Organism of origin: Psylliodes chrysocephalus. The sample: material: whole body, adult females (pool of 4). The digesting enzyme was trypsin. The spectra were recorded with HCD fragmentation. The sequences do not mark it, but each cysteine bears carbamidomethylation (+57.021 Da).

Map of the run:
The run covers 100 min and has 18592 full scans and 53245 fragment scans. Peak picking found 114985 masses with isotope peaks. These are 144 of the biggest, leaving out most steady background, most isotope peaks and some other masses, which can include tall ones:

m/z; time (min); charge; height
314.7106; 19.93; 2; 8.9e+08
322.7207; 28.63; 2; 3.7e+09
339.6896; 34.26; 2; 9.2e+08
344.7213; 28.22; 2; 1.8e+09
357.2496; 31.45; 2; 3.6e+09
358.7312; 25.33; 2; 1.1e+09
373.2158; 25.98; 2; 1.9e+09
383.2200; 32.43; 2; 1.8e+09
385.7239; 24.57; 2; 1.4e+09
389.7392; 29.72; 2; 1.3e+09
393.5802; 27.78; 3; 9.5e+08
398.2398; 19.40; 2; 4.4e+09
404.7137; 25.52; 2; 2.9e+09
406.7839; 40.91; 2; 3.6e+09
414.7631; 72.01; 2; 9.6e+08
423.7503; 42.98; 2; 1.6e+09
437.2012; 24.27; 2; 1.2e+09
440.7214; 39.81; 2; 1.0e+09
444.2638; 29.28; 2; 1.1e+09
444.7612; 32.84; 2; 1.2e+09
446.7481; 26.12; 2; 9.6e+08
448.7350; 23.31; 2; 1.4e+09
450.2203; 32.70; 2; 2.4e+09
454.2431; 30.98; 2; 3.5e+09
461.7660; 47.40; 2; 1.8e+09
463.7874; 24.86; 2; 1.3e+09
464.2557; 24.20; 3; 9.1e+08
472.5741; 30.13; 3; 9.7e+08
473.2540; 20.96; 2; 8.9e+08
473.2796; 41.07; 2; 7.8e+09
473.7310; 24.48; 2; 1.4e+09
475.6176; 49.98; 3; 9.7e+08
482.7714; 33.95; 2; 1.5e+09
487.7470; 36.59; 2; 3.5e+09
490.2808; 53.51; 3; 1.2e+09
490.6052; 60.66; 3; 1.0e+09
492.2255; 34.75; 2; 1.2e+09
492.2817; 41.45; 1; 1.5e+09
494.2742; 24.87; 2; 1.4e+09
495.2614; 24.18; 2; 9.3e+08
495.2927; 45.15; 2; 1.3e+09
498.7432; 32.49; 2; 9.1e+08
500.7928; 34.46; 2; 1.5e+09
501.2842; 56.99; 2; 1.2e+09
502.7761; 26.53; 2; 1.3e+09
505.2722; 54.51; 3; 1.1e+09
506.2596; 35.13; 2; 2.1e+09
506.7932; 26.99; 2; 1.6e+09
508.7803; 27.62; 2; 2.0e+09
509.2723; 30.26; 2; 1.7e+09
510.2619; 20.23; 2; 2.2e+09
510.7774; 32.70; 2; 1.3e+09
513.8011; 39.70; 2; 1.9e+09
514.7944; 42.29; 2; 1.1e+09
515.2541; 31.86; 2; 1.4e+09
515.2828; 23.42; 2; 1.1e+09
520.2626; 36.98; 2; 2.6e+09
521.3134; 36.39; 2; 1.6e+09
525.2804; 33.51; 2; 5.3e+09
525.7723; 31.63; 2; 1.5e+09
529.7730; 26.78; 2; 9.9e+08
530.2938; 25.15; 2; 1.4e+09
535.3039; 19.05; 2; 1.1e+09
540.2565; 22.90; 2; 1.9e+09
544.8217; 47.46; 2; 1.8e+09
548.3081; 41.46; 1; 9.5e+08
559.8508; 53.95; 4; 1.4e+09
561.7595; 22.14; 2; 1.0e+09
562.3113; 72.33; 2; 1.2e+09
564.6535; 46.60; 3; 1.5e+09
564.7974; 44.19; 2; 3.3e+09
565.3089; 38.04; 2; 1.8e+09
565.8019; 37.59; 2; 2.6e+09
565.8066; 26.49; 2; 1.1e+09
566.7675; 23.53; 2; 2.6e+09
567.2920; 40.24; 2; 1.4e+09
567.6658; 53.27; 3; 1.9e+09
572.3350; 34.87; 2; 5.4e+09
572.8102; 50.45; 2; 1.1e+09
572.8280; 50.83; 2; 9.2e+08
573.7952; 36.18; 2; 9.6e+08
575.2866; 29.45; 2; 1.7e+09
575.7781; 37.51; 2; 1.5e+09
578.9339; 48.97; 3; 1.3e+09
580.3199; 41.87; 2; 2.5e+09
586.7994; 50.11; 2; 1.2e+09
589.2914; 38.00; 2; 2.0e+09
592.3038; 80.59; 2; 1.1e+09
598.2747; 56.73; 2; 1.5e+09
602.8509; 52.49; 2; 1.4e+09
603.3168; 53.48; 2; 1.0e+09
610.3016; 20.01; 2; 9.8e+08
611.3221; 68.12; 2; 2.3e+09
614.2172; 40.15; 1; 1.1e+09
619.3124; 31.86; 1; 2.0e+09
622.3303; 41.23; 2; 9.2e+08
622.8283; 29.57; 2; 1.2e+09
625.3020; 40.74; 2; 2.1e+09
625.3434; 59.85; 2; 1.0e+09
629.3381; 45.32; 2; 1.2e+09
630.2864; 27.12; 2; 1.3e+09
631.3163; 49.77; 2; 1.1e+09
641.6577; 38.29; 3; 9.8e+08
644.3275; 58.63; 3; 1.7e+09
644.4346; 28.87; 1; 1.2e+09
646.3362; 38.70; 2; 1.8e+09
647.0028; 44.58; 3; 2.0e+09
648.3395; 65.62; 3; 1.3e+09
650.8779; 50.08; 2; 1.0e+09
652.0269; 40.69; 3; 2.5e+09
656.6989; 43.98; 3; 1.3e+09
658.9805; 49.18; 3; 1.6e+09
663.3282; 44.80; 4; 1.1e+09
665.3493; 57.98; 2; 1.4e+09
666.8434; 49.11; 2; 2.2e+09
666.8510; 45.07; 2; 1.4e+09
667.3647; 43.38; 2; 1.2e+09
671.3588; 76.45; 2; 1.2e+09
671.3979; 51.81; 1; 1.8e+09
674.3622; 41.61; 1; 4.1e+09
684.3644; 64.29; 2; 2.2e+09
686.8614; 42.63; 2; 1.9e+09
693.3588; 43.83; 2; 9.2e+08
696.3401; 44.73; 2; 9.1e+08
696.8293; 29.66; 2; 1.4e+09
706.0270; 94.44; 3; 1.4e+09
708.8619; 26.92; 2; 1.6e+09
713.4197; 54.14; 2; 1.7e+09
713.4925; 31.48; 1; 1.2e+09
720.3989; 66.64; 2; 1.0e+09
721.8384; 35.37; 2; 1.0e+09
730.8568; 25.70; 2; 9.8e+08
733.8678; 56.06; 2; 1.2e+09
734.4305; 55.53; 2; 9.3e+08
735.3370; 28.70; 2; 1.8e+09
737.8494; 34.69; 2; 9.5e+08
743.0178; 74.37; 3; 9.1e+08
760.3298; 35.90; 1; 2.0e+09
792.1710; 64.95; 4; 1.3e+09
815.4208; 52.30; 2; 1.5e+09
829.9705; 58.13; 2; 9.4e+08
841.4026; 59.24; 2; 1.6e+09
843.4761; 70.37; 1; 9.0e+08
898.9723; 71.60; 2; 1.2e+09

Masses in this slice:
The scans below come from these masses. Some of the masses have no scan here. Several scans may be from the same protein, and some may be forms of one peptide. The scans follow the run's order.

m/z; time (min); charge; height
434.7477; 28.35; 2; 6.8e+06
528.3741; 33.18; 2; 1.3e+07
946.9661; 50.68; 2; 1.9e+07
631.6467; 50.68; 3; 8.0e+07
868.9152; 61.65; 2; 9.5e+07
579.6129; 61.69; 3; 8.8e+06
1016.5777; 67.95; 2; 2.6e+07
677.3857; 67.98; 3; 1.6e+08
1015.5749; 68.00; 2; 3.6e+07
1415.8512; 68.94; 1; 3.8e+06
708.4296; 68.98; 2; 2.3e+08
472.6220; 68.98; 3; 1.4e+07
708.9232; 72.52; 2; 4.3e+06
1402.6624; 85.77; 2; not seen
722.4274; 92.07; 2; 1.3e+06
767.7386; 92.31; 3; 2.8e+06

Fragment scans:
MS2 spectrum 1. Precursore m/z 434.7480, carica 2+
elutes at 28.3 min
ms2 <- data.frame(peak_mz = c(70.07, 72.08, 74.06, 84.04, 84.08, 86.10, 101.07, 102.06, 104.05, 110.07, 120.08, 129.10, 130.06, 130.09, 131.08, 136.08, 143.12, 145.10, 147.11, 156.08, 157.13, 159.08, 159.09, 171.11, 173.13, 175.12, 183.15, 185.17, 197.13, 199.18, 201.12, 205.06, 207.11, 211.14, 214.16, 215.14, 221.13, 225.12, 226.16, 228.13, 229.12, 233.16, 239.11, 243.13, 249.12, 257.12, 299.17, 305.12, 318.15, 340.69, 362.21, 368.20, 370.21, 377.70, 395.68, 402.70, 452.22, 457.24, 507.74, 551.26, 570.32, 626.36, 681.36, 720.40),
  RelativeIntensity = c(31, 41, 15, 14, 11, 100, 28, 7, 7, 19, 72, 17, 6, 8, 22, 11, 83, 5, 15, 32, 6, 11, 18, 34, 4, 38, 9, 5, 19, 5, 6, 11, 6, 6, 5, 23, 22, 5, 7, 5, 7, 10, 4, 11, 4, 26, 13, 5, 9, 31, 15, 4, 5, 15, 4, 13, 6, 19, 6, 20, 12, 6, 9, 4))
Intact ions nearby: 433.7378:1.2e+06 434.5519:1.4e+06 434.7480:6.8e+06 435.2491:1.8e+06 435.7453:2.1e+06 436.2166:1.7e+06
Shortlist:
* AVQLSLTH (confidence 0.99)
Matched peaks: 156.08 = y1; 257.12 = y2; 370.21 = y3; 457.24 = y4; 229.12 = y4(2+); 570.32 = y5; 171.11 = b2; 299.17 = b3; 239.11 = y2-H2O; 681.36 = y6-NH3; 340.69 = y6-H2O(2+); 143.12 = a2; 173.13 = internal LS-CO; 197.13 = internal LT-H2O; 201.12 = internal LS; 215.14 = internal LT; 228.13 = internal VQ; 72.08 = imm V; 74.06 = imm T; 84.04 = imm Q-NH3; 86.10 = imm L/I; 101.07 = imm Q; 110.07 = imm H

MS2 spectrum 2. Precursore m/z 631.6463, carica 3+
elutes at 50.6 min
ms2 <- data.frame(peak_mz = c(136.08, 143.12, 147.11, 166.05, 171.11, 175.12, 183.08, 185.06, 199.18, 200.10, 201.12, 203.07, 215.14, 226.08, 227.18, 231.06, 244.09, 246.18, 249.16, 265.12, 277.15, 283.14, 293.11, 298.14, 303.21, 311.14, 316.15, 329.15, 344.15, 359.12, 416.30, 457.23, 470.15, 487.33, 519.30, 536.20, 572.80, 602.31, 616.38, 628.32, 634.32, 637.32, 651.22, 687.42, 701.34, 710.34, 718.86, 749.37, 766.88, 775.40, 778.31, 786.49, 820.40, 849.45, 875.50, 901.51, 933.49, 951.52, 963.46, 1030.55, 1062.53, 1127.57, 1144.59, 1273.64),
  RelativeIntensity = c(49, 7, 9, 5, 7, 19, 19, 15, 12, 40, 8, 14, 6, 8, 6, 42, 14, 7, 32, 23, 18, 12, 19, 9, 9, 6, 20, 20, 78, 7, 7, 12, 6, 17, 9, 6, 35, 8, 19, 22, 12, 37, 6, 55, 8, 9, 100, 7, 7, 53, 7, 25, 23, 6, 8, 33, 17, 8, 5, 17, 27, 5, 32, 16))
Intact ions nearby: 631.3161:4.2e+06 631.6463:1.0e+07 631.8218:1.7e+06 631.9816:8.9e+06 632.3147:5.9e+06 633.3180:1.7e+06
Shortlist:
* DDILYENEDVAEALKR (confidence 0.99)
Matched peaks: 175.12 = y1; 303.21 = y2; 416.30 = y3; 487.33 = y4; 616.38 = y5; 687.42 = y6; 786.49 = y7; 901.51 = y8; 1030.55 = y9; 1144.59 = y10; 572.80 = y10(2+); 1273.64 = y11; 637.32 = y11(2+); 718.86 = y12(2+); 775.40 = y13(2+); 231.06 = b2; 344.15 = b3; 457.23 = b4; 1127.57 = y10-NH3; 628.32 = y11-H2O(2+); 710.34 = y12-NH3(2+); 766.88 = y13-NH3(2+); 203.07 = a2; 316.15 = a3; 143.12 = internal VA-CO; 171.11 = internal VA; 199.18 = internal IL-CO; 226.08 = internal EN-H2O; 227.18 = internal IL; 244.09 = internal EN; 249.16 = internal LY-CO; 265.12 = internal YE-CO; 277.15 = internal LY; 293.11 = internal YE; 359.12 = internal NED; 536.20 = internal YENE; 136.08 = imm Y
Apparently also in the isolation window: AQELWDCIVK, charge 2, m/z 631.32; its peaks: 147.11 = y1; 200.10 = b2; 246.18 = y2; 329.15 = b3; 519.30 = y4; 634.32 = y5; 820.40 = y6; 933.49 = y7; 1062.53 = y8

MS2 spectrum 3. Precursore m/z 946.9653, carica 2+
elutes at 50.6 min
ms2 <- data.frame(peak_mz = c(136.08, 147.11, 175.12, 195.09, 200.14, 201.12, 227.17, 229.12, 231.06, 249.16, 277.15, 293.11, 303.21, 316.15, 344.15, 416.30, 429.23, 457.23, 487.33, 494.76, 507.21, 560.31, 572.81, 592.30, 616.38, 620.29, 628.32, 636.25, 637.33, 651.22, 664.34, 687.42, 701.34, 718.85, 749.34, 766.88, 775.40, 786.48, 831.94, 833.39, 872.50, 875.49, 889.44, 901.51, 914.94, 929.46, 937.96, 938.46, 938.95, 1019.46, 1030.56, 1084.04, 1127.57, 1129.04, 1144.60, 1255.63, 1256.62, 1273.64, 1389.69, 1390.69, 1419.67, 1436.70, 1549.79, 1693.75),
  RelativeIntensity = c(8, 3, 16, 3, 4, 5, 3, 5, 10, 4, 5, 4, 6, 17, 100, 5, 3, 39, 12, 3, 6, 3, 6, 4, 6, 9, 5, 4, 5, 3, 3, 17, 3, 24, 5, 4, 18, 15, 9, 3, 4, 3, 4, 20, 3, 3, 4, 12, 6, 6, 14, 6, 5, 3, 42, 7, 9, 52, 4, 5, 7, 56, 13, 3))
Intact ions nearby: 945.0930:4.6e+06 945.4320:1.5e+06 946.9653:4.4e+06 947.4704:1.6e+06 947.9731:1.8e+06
The same neutral mass as scan 2, at another charge and at about the same time. Shared peaks include scan 2's y8, y9, y10, y10(2+), y11, y11(2+), y12(2+) and y13(2+).
Shortlist:
* DDILYENEDVAEALKR (confidence 0.99)
Matched peaks: 175.12 = y1; 303.21 = y2; 416.30 = y3; 487.33 = y4; 616.38 = y5; 687.42 = y6; 786.48 = y7; 901.51 = y8; 1030.56 = y9; 1144.60 = y10; 572.81 = y10(2+); 1273.64 = y11; 637.33 = y11(2+); 1436.70 = y12; 718.85 = y12(2+); 1549.79 = y13; 775.40 = y13(2+); 831.94 = y14(2+); 231.06 = b2; 344.15 = b3; 457.23 = b4; 620.29 = b5; 749.34 = b6; 1127.57 = y10-NH3; 1255.63 = y11-H2O; 1256.62 = y11-NH3; 628.32 = y11-H2O(2+); 1419.67 = y12-NH3; 766.88 = y13-NH3(2+); 316.15 = a3; 429.23 = a4; 592.30 = a5; 937.96 = prec-H2O(2+); 938.46 = prec-NH3(2+); 201.12 = internal DI-CO; 227.17 = internal IL; 229.12 = internal DI; 249.16 = internal LY-CO; 277.15 = internal LY; 293.11 = internal YE; 136.08 = imm Y

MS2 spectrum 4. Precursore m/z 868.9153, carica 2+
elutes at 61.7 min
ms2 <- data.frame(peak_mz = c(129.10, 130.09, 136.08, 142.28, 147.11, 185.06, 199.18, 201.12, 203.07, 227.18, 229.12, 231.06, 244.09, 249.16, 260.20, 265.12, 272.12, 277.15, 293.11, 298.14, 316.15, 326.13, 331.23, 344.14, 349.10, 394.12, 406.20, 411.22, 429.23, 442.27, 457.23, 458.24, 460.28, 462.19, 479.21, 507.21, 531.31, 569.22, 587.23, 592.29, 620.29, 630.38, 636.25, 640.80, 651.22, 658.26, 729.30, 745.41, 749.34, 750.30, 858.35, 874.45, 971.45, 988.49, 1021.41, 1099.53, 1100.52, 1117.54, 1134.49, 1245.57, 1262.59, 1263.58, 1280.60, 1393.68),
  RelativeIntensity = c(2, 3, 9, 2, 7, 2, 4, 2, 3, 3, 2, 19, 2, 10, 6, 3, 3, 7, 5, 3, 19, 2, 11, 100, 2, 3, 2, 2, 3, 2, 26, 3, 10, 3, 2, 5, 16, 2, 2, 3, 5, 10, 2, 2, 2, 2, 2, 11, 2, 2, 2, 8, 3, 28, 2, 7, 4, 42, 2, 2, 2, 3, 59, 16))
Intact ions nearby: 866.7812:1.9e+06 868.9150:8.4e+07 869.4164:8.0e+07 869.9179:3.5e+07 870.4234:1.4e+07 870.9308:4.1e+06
Relative to scan 3, the neutral mass is about 156.10 Da lighter. Recurring here: that scan's b2, b3, b4, b5 and b6. Shifted by that mass: that scan's y2 to 147.11 (y1 here), y3 to 260.20 (y2 here), y4 to 331.23 (y3 here), y5 to 460.28 (y4 here), y6 to 531.31 (y5 here).
Shortlist:
* DDILYENEDVAEALK (confidence 0.99)
Matched peaks: 147.11 = y1; 260.20 = y2; 331.23 = y3; 460.28 = y4; 531.31 = y5; 630.38 = y6; 745.41 = y7; 874.45 = y8; 988.49 = y9; 1117.54 = y10; 1280.60 = y11; 640.80 = y11(2+); 1393.68 = y12; 231.06 = b2; 344.14 = b3; 457.23 = b4; 620.29 = b5; 749.34 = b6; 129.10 = y1-H2O; 130.09 = y1-NH3; 442.27 = y4-H2O; 1099.53 = y10-H2O; 1100.52 = y10-NH3; 1262.59 = y11-H2O; 1263.58 = y11-NH3; 326.13 = b3-H2O; 203.07 = a2; 316.15 = a3; 429.23 = a4; 592.29 = a5; 199.18 = internal IL-CO; 201.12 = internal DI-CO; 227.18 = internal IL; 229.12 = internal DI; 244.09 = internal EN; 249.16 = internal LY-CO; 265.12 = internal YE-CO; 272.12 = internal AEA; 277.15 = internal LY; 293.11 = internal YE; 406.20 = internal LYE; 136.08 = imm Y

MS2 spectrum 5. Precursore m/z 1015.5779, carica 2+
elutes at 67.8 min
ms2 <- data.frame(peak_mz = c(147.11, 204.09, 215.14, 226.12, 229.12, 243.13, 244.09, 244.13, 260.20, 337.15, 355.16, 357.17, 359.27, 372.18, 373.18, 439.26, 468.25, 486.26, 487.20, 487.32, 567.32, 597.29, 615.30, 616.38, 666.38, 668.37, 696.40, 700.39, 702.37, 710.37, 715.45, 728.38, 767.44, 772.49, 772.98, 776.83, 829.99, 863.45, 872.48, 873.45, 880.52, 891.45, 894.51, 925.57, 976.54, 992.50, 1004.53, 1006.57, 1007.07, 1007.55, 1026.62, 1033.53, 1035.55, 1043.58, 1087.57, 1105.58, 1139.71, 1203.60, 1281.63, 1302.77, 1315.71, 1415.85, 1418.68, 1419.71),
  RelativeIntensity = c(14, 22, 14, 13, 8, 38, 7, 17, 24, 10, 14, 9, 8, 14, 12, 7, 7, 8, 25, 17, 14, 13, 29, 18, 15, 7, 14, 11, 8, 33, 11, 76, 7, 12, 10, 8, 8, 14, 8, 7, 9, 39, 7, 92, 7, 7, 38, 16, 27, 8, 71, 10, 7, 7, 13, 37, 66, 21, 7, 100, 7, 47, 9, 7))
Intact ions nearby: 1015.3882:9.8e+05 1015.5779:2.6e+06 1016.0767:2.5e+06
Shortlist:
* LEEDKLYLTPIVEQVIK (confidence 0.99)
Matched peaks: 147.11 = y1; 260.20 = y2; 359.27 = y3; 487.32 = y4; 925.57 = y8; 1026.62 = y9; 1139.71 = y10; 1302.77 = y11; 1415.85 = y12; 829.99 = y14(2+); 894.51 = y15(2+); 243.13 = b2; 372.18 = b3; 487.20 = b4; 615.30 = b5; 728.38 = b6; 891.45 = b7; 1004.53 = b8; 1105.58 = b9; 1315.71 = b11; 597.29 = b5-H2O; 710.37 = b6-H2O; 1087.57 = b9-H2O; 215.14 = a2; 700.39 = a6; 863.45 = a7; 976.54 = a8; 1006.57 = prec-H2O(2+); 1007.07 = prec-NH3(2+); 229.12 = internal VE; 244.13 = internal DK; 355.16 = internal EDK-H2O; 373.18 = internal EDK; 439.26 = internal PIVE; 567.32 = internal PIVEQ; 666.38 = internal PIVEQV

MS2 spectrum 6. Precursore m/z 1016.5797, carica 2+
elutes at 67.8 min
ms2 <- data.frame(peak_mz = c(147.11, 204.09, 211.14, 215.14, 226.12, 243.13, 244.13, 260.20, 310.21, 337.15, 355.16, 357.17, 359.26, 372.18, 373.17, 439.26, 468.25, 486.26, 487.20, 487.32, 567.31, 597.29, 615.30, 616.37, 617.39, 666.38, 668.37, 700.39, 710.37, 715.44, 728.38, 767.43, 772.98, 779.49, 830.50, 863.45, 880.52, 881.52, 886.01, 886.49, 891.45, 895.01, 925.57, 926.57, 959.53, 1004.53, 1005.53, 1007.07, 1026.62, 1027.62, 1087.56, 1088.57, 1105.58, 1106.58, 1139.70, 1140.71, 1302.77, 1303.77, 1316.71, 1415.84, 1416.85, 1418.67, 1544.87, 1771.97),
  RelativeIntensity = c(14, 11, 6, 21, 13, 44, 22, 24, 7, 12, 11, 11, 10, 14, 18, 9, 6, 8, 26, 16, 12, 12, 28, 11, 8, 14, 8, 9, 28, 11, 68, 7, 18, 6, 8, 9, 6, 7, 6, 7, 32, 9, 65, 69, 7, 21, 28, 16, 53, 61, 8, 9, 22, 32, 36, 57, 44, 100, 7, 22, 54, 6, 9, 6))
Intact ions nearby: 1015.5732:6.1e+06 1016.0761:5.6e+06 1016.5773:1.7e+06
Shortlist:
* LEEDKLYLTPIVEQVIK selected as M+2 (confidence 0.99)
Matched peaks: 147.11 = y1; 260.20 = y2; 359.26 = y3; 487.32 = y4; 715.44 = y6; 925.57 = y8; 1026.62 = y9; 1139.70 = y10; 1302.77 = y11; 243.13 = b2; 372.18 = b3; 487.20 = b4; 615.30 = b5; 728.38 = b6; 891.45 = b7; 1004.53 = b8; 1105.58 = b9; 597.29 = b5-H2O; 710.37 = b6-H2O; 1087.56 = b9-H2O; 215.14 = a2; 700.39 = a6; 863.45 = a7; 1007.07 = prec-NH3(2+); 211.14 = internal PI; 244.13 = internal DK; 310.21 = internal PIV; 355.16 = internal EDK-H2O; 373.17 = internal EDK; 439.26 = internal PIVE; 486.26 = internal EDKL; 567.31 = internal PIVEQ; 666.38 = internal PIVEQV; 926.57 = y8 M+1; 1005.53 = b8 M+1; 1027.62 = y9 M+1; 1088.57 = b9-H2O M+1; 1106.58 = b9 M+1; 1140.71 = y10 M+1; 1303.77 = y11 M+1

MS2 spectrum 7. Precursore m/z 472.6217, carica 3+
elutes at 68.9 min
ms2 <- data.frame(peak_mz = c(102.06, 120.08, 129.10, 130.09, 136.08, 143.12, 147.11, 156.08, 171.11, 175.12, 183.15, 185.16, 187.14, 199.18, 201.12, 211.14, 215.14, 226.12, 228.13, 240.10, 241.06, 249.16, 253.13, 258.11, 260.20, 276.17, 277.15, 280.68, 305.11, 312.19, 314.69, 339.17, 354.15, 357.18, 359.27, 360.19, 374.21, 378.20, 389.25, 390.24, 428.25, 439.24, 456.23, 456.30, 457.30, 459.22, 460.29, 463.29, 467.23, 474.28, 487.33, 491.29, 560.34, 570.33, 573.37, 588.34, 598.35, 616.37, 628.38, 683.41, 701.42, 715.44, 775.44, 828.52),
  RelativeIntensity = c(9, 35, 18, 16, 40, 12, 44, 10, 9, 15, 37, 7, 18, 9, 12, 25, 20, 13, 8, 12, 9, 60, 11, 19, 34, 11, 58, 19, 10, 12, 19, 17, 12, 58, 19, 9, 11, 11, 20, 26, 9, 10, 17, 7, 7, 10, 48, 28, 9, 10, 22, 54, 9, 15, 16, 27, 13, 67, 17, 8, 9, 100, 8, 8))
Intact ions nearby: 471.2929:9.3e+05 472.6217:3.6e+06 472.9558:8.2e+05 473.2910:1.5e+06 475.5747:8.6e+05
Against scan 5, this peptide measures about 614.30 Da lighter. Recurring here: scan 5's y1, y2, y3 and y4. Moved by the same mass: scan 5's b7 to 277.15 (b2 here), b8 to 390.24 (b3 here), b9 to 491.29 (b4 here), b11 to 701.42 (b6 here).
Shortlist:
* LYLTPIVEQVIK (confidence 0.99)
Matched peaks: 147.11 = y1; 260.20 = y2; 359.27 = y3; 487.33 = y4; 616.37 = y5; 715.44 = y6; 828.52 = y7; 463.29 = y8(2+); 277.15 = b2; 390.24 = b3; 491.29 = b4; 588.34 = b5; 701.42 = b6; 129.10 = y1-H2O; 130.09 = y1-NH3; 598.35 = y5-H2O; 570.33 = b5-H2O; 683.41 = b6-H2O; 249.16 = a2; 560.34 = a5; 183.15 = internal PI-CO; 187.14 = internal LT-CO; 211.14 = internal PI; 215.14 = internal LT; 228.13 = internal QV; 240.10 = internal EQ-H2O; 258.11 = internal EQ; 312.19 = internal LTP; 339.17 = internal VEQ-H2O; 357.18 = internal VEQ; 360.19 = internal YLT-H2O; 378.20 = internal YLT; 102.06 = imm E; 136.08 = imm Y

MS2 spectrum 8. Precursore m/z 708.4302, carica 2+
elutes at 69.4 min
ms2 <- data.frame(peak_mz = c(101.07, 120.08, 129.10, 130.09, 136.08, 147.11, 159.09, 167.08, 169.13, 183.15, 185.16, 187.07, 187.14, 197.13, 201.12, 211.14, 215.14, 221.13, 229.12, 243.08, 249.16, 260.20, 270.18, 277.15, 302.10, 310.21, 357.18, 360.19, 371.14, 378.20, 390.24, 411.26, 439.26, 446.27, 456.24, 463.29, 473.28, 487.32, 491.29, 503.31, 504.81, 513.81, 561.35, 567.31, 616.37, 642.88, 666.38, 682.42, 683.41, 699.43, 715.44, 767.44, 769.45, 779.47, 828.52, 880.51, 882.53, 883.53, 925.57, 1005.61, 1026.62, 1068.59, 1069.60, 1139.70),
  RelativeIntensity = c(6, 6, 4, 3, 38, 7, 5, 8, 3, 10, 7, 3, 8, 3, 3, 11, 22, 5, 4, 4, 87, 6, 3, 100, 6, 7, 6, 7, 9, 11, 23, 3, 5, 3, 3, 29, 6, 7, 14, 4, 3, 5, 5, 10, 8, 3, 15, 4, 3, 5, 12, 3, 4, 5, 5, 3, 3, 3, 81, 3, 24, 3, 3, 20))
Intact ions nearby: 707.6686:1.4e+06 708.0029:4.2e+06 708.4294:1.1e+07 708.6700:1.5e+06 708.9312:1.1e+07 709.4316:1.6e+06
The same neutral mass as scan 7, in a different charge state. The peaks in common include scan 7's b4, y1, y2, y4, y5, y6, y7 and y8(2+).
Shortlist:
* LYLTPIVEQVIK (confidence 0.99)
Matched peaks: 147.11 = y1; 260.20 = y2; 487.32 = y4; 616.37 = y5; 715.44 = y6; 828.52 = y7; 925.57 = y8; 463.29 = y8(2+); 1026.62 = y9; 513.81 = y9(2+); 1139.70 = y10; 277.15 = b2; 390.24 = b3; 491.29 = b4; 129.10 = y1-H2O; 130.09 = y1-NH3; 504.81 = y9-H2O(2+); 561.35 = y10-H2O(2+); 642.88 = y11-H2O(2+); 473.28 = b4-H2O; 683.41 = b6-H2O; 249.16 = a2; 699.43 = prec-H2O(2+); 183.15 = internal PI-CO; 187.14 = internal LT-CO; 197.13 = internal LT-H2O; 201.12 = internal VE-CO; 211.14 = internal PI; 215.14 = internal LT; 229.12 = internal VE; 310.21 = internal PIV; 357.18 = internal VEQ; 360.19 = internal YLT-H2O; 378.20 = internal YLT; 411.26 = internal TPIV; 439.26 = internal PIVE; 567.31 = internal PIVEQ; 666.38 = internal PIVEQV; 101.07 = imm Q; 136.08 = imm Y

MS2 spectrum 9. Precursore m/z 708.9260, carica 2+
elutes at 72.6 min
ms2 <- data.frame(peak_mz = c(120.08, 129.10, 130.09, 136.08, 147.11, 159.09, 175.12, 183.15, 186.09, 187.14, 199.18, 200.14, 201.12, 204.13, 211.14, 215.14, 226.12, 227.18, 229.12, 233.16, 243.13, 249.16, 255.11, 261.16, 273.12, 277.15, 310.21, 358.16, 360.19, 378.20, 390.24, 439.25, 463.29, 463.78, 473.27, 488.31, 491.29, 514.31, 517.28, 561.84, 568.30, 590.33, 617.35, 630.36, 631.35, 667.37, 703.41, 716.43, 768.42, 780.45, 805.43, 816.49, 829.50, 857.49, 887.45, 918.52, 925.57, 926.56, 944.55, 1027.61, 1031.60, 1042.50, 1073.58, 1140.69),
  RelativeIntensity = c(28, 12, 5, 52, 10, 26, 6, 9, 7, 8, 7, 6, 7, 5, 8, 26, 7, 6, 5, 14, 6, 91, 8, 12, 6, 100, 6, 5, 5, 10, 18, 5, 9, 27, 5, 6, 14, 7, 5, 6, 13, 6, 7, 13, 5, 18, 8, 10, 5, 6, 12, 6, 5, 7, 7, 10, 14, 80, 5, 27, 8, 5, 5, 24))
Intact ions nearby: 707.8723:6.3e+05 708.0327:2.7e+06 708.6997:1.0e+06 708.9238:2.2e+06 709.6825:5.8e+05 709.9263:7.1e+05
Relative to scan 8, the neutral mass is about 0.99 Da heavier. The peaks in common include that scan's b2, b3, b4 and y1. Shifted by that mass: that scan's y4 to 488.31, y5 to 617.35, y6 to 716.43, y7 to 829.50, y8 to 926.56.
Shortlist:
* LYLTPIVEQ[+0.9840]VIK (confidence 0.85)
Matched peaks: 147.11 = y1; 488.31 = y4; 617.35 = y5; 716.43 = y6; 829.50 = y7; 926.56 = y8; 463.78 = y8(2+); 1027.61 = y9; 514.31 = y9(2+); 1140.69 = y10; 277.15 = b2; 390.24 = b3; 491.29 = b4; 129.10 = y1-H2O; 130.09 = y1-NH3; 561.84 = y10-H2O(2+); 473.27 = b4-H2O; 249.16 = a2; 463.29 = a4; 183.15 = internal PI-CO; 187.14 = internal LT-CO; 201.12 = internal VE-CO; 211.14 = internal PI; 215.14 = internal LT; 229.12 = internal VE; 310.21 = internal PIV; 358.16 = internal VEQ[+0.9840]; 360.19 = internal YLT-H2O; 378.20 = internal YLT; 439.25 = internal PIVE; 568.30 = internal PIVEQ[+0.9840]; 667.37 = internal PIVEQ[+0.9840]V; 136.08 = imm Y

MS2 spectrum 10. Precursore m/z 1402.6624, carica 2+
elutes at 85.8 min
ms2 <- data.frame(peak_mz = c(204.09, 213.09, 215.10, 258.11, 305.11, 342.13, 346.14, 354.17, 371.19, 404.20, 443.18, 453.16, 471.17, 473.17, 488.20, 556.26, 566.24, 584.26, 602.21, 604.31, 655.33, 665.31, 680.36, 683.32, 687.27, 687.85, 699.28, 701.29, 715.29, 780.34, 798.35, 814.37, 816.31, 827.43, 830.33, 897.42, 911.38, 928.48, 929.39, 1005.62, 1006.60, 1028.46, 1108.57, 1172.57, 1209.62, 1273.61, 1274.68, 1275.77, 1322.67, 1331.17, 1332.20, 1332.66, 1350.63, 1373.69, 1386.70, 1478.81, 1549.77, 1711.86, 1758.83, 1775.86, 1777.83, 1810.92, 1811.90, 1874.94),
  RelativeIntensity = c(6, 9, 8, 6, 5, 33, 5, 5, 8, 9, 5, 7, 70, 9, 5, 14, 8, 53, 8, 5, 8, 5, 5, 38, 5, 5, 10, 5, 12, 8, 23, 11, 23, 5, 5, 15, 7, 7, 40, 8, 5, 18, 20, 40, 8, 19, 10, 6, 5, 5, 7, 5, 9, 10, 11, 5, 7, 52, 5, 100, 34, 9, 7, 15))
Shortlist: not identified

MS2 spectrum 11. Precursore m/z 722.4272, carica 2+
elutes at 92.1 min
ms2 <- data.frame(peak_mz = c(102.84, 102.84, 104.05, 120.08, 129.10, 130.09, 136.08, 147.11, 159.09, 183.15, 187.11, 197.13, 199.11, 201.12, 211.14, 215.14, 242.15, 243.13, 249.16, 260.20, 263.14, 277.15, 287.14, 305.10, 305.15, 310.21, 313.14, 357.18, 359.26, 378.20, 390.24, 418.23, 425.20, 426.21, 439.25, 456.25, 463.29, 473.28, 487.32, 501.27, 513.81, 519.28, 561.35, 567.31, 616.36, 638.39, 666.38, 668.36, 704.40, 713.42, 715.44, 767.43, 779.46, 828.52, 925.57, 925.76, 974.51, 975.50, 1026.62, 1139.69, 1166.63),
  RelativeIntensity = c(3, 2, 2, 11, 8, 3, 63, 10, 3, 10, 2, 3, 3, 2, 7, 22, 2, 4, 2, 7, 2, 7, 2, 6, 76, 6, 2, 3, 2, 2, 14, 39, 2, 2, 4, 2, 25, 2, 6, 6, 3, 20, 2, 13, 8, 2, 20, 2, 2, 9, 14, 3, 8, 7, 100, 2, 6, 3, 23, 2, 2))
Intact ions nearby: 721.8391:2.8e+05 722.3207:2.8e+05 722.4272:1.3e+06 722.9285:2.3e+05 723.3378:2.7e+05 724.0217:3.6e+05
Compared with scan 8, this peptide measures about 27.99 Da heavier. The peaks in common include scan 8's y5, y6, y7, y8, y8(2+), y9, y9(2+) and y10. Shifted by that mass: that scan's b2 to 305.15, b3 to 418.23, b4 to 519.28.
Shortlist:
* [+27.9949]-LYLTPIVEQVIK (confidence 0.90)
Matched peaks: 147.11 = y1; 260.20 = y2; 359.26 = y3; 487.32 = y4; 616.36 = y5; 715.44 = y6; 828.52 = y7; 925.57 = y8; 463.29 = y8(2+); 1026.62 = y9; 513.81 = y9(2+); 1139.69 = y10; 305.15 = b2; 418.23 = b3; 519.28 = b4; 129.10 = y1-H2O; 130.09 = y1-NH3; 561.35 = y10-H2O(2+); 287.14 = b2-H2O; 501.27 = b4-H2O; 277.15 = a2; 390.24 = a3; 713.42 = prec-H2O(2+); 183.15 = internal PI-CO; 197.13 = internal LT-H2O; 199.11 = internal TP; 211.14 = internal PI; 215.14 = internal LT; 310.21 = internal PIV; 357.18 = internal VEQ; 378.20 = internal YLT; 439.25 = internal PIVE; 567.31 = internal PIVEQ; 666.38 = internal PIVEQV; 136.08 = imm Y

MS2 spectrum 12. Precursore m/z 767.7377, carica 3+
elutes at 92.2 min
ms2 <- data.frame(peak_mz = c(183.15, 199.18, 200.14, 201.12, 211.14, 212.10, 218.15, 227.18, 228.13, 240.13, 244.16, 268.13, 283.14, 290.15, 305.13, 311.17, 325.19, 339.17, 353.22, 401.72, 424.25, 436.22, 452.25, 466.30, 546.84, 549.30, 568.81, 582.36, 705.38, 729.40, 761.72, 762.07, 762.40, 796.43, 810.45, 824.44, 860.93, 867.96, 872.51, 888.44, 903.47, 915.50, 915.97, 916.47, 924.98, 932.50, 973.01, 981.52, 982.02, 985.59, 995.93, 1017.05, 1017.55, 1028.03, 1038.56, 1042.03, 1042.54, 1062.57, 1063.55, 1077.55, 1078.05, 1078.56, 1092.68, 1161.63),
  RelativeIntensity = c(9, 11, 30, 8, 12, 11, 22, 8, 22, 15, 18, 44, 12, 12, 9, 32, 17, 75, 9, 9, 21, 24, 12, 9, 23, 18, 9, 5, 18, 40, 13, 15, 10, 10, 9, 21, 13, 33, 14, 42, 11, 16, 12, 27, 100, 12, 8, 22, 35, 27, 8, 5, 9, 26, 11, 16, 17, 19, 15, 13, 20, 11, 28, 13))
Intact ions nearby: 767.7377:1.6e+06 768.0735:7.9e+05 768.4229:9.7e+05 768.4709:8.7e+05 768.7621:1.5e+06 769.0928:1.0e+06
Shortlist: unassigned

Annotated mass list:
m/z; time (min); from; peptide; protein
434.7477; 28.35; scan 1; AVQLSLTH; Cytochrome b-c1 complex subunit 7 (A0A9P0GG24)
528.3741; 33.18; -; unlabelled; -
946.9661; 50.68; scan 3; DDILYENEDVAEALKR; Cytochrome b-c1 complex subunit 7 (A0A9P0GG24)
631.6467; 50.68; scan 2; DDILYENEDVAEALKR; Cytochrome b-c1 complex subunit 7 (A0A9P0GG24)
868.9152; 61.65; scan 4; DDILYENEDVAEALK; Cytochrome b-c1 complex subunit 7 (A0A9P0GG24)
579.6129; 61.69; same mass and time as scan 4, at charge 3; DDILYENEDVAEALK; Cytochrome b-c1 complex subunit 7 (A0A9P0GG24)
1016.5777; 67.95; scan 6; LEEDKLYLTPIVEQVIK selected as M+2; Cytochrome b-c1 complex subunit 7 (A0A9P0GG24)
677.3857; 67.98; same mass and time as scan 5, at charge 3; LEEDKLYLTPIVEQVIK; Cytochrome b-c1 complex subunit 7 (A0A9P0GG24)
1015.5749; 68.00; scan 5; LEEDKLYLTPIVEQVIK; Cytochrome b-c1 complex subunit 7 (A0A9P0GG24)
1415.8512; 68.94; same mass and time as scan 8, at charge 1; LYLTPIVEQVIK; Cytochrome b-c1 complex subunit 7 (A0A9P0GG24)
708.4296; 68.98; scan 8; LYLTPIVEQVIK; Cytochrome b-c1 complex subunit 7 (A0A9P0GG24)
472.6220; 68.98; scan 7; LYLTPIVEQVIK; Cytochrome b-c1 complex subunit 7 (A0A9P0GG24)
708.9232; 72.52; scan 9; LYLTPIVEQ[+0.9840]VIK; Cytochrome b-c1 complex subunit 7 (A0A9P0GG24)
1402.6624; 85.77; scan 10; unlabelled; -
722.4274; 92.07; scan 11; [+27.9949]-LYLTPIVEQVIK; Cytochrome b-c1 complex subunit 7 (A0A9P0GG24)
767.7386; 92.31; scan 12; unlabelled; -

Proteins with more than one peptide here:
- Scans 1, 2, 3, 4, 5, 6, 7, 8, 9 and 11: 5 peptides of Cytochrome b-c1 complex subunit 7 (PSYICH_LOCUS14193, A0A9P0GG24). These scans cover residues 33-48, 64-71 and 82-98 of its 110 residues.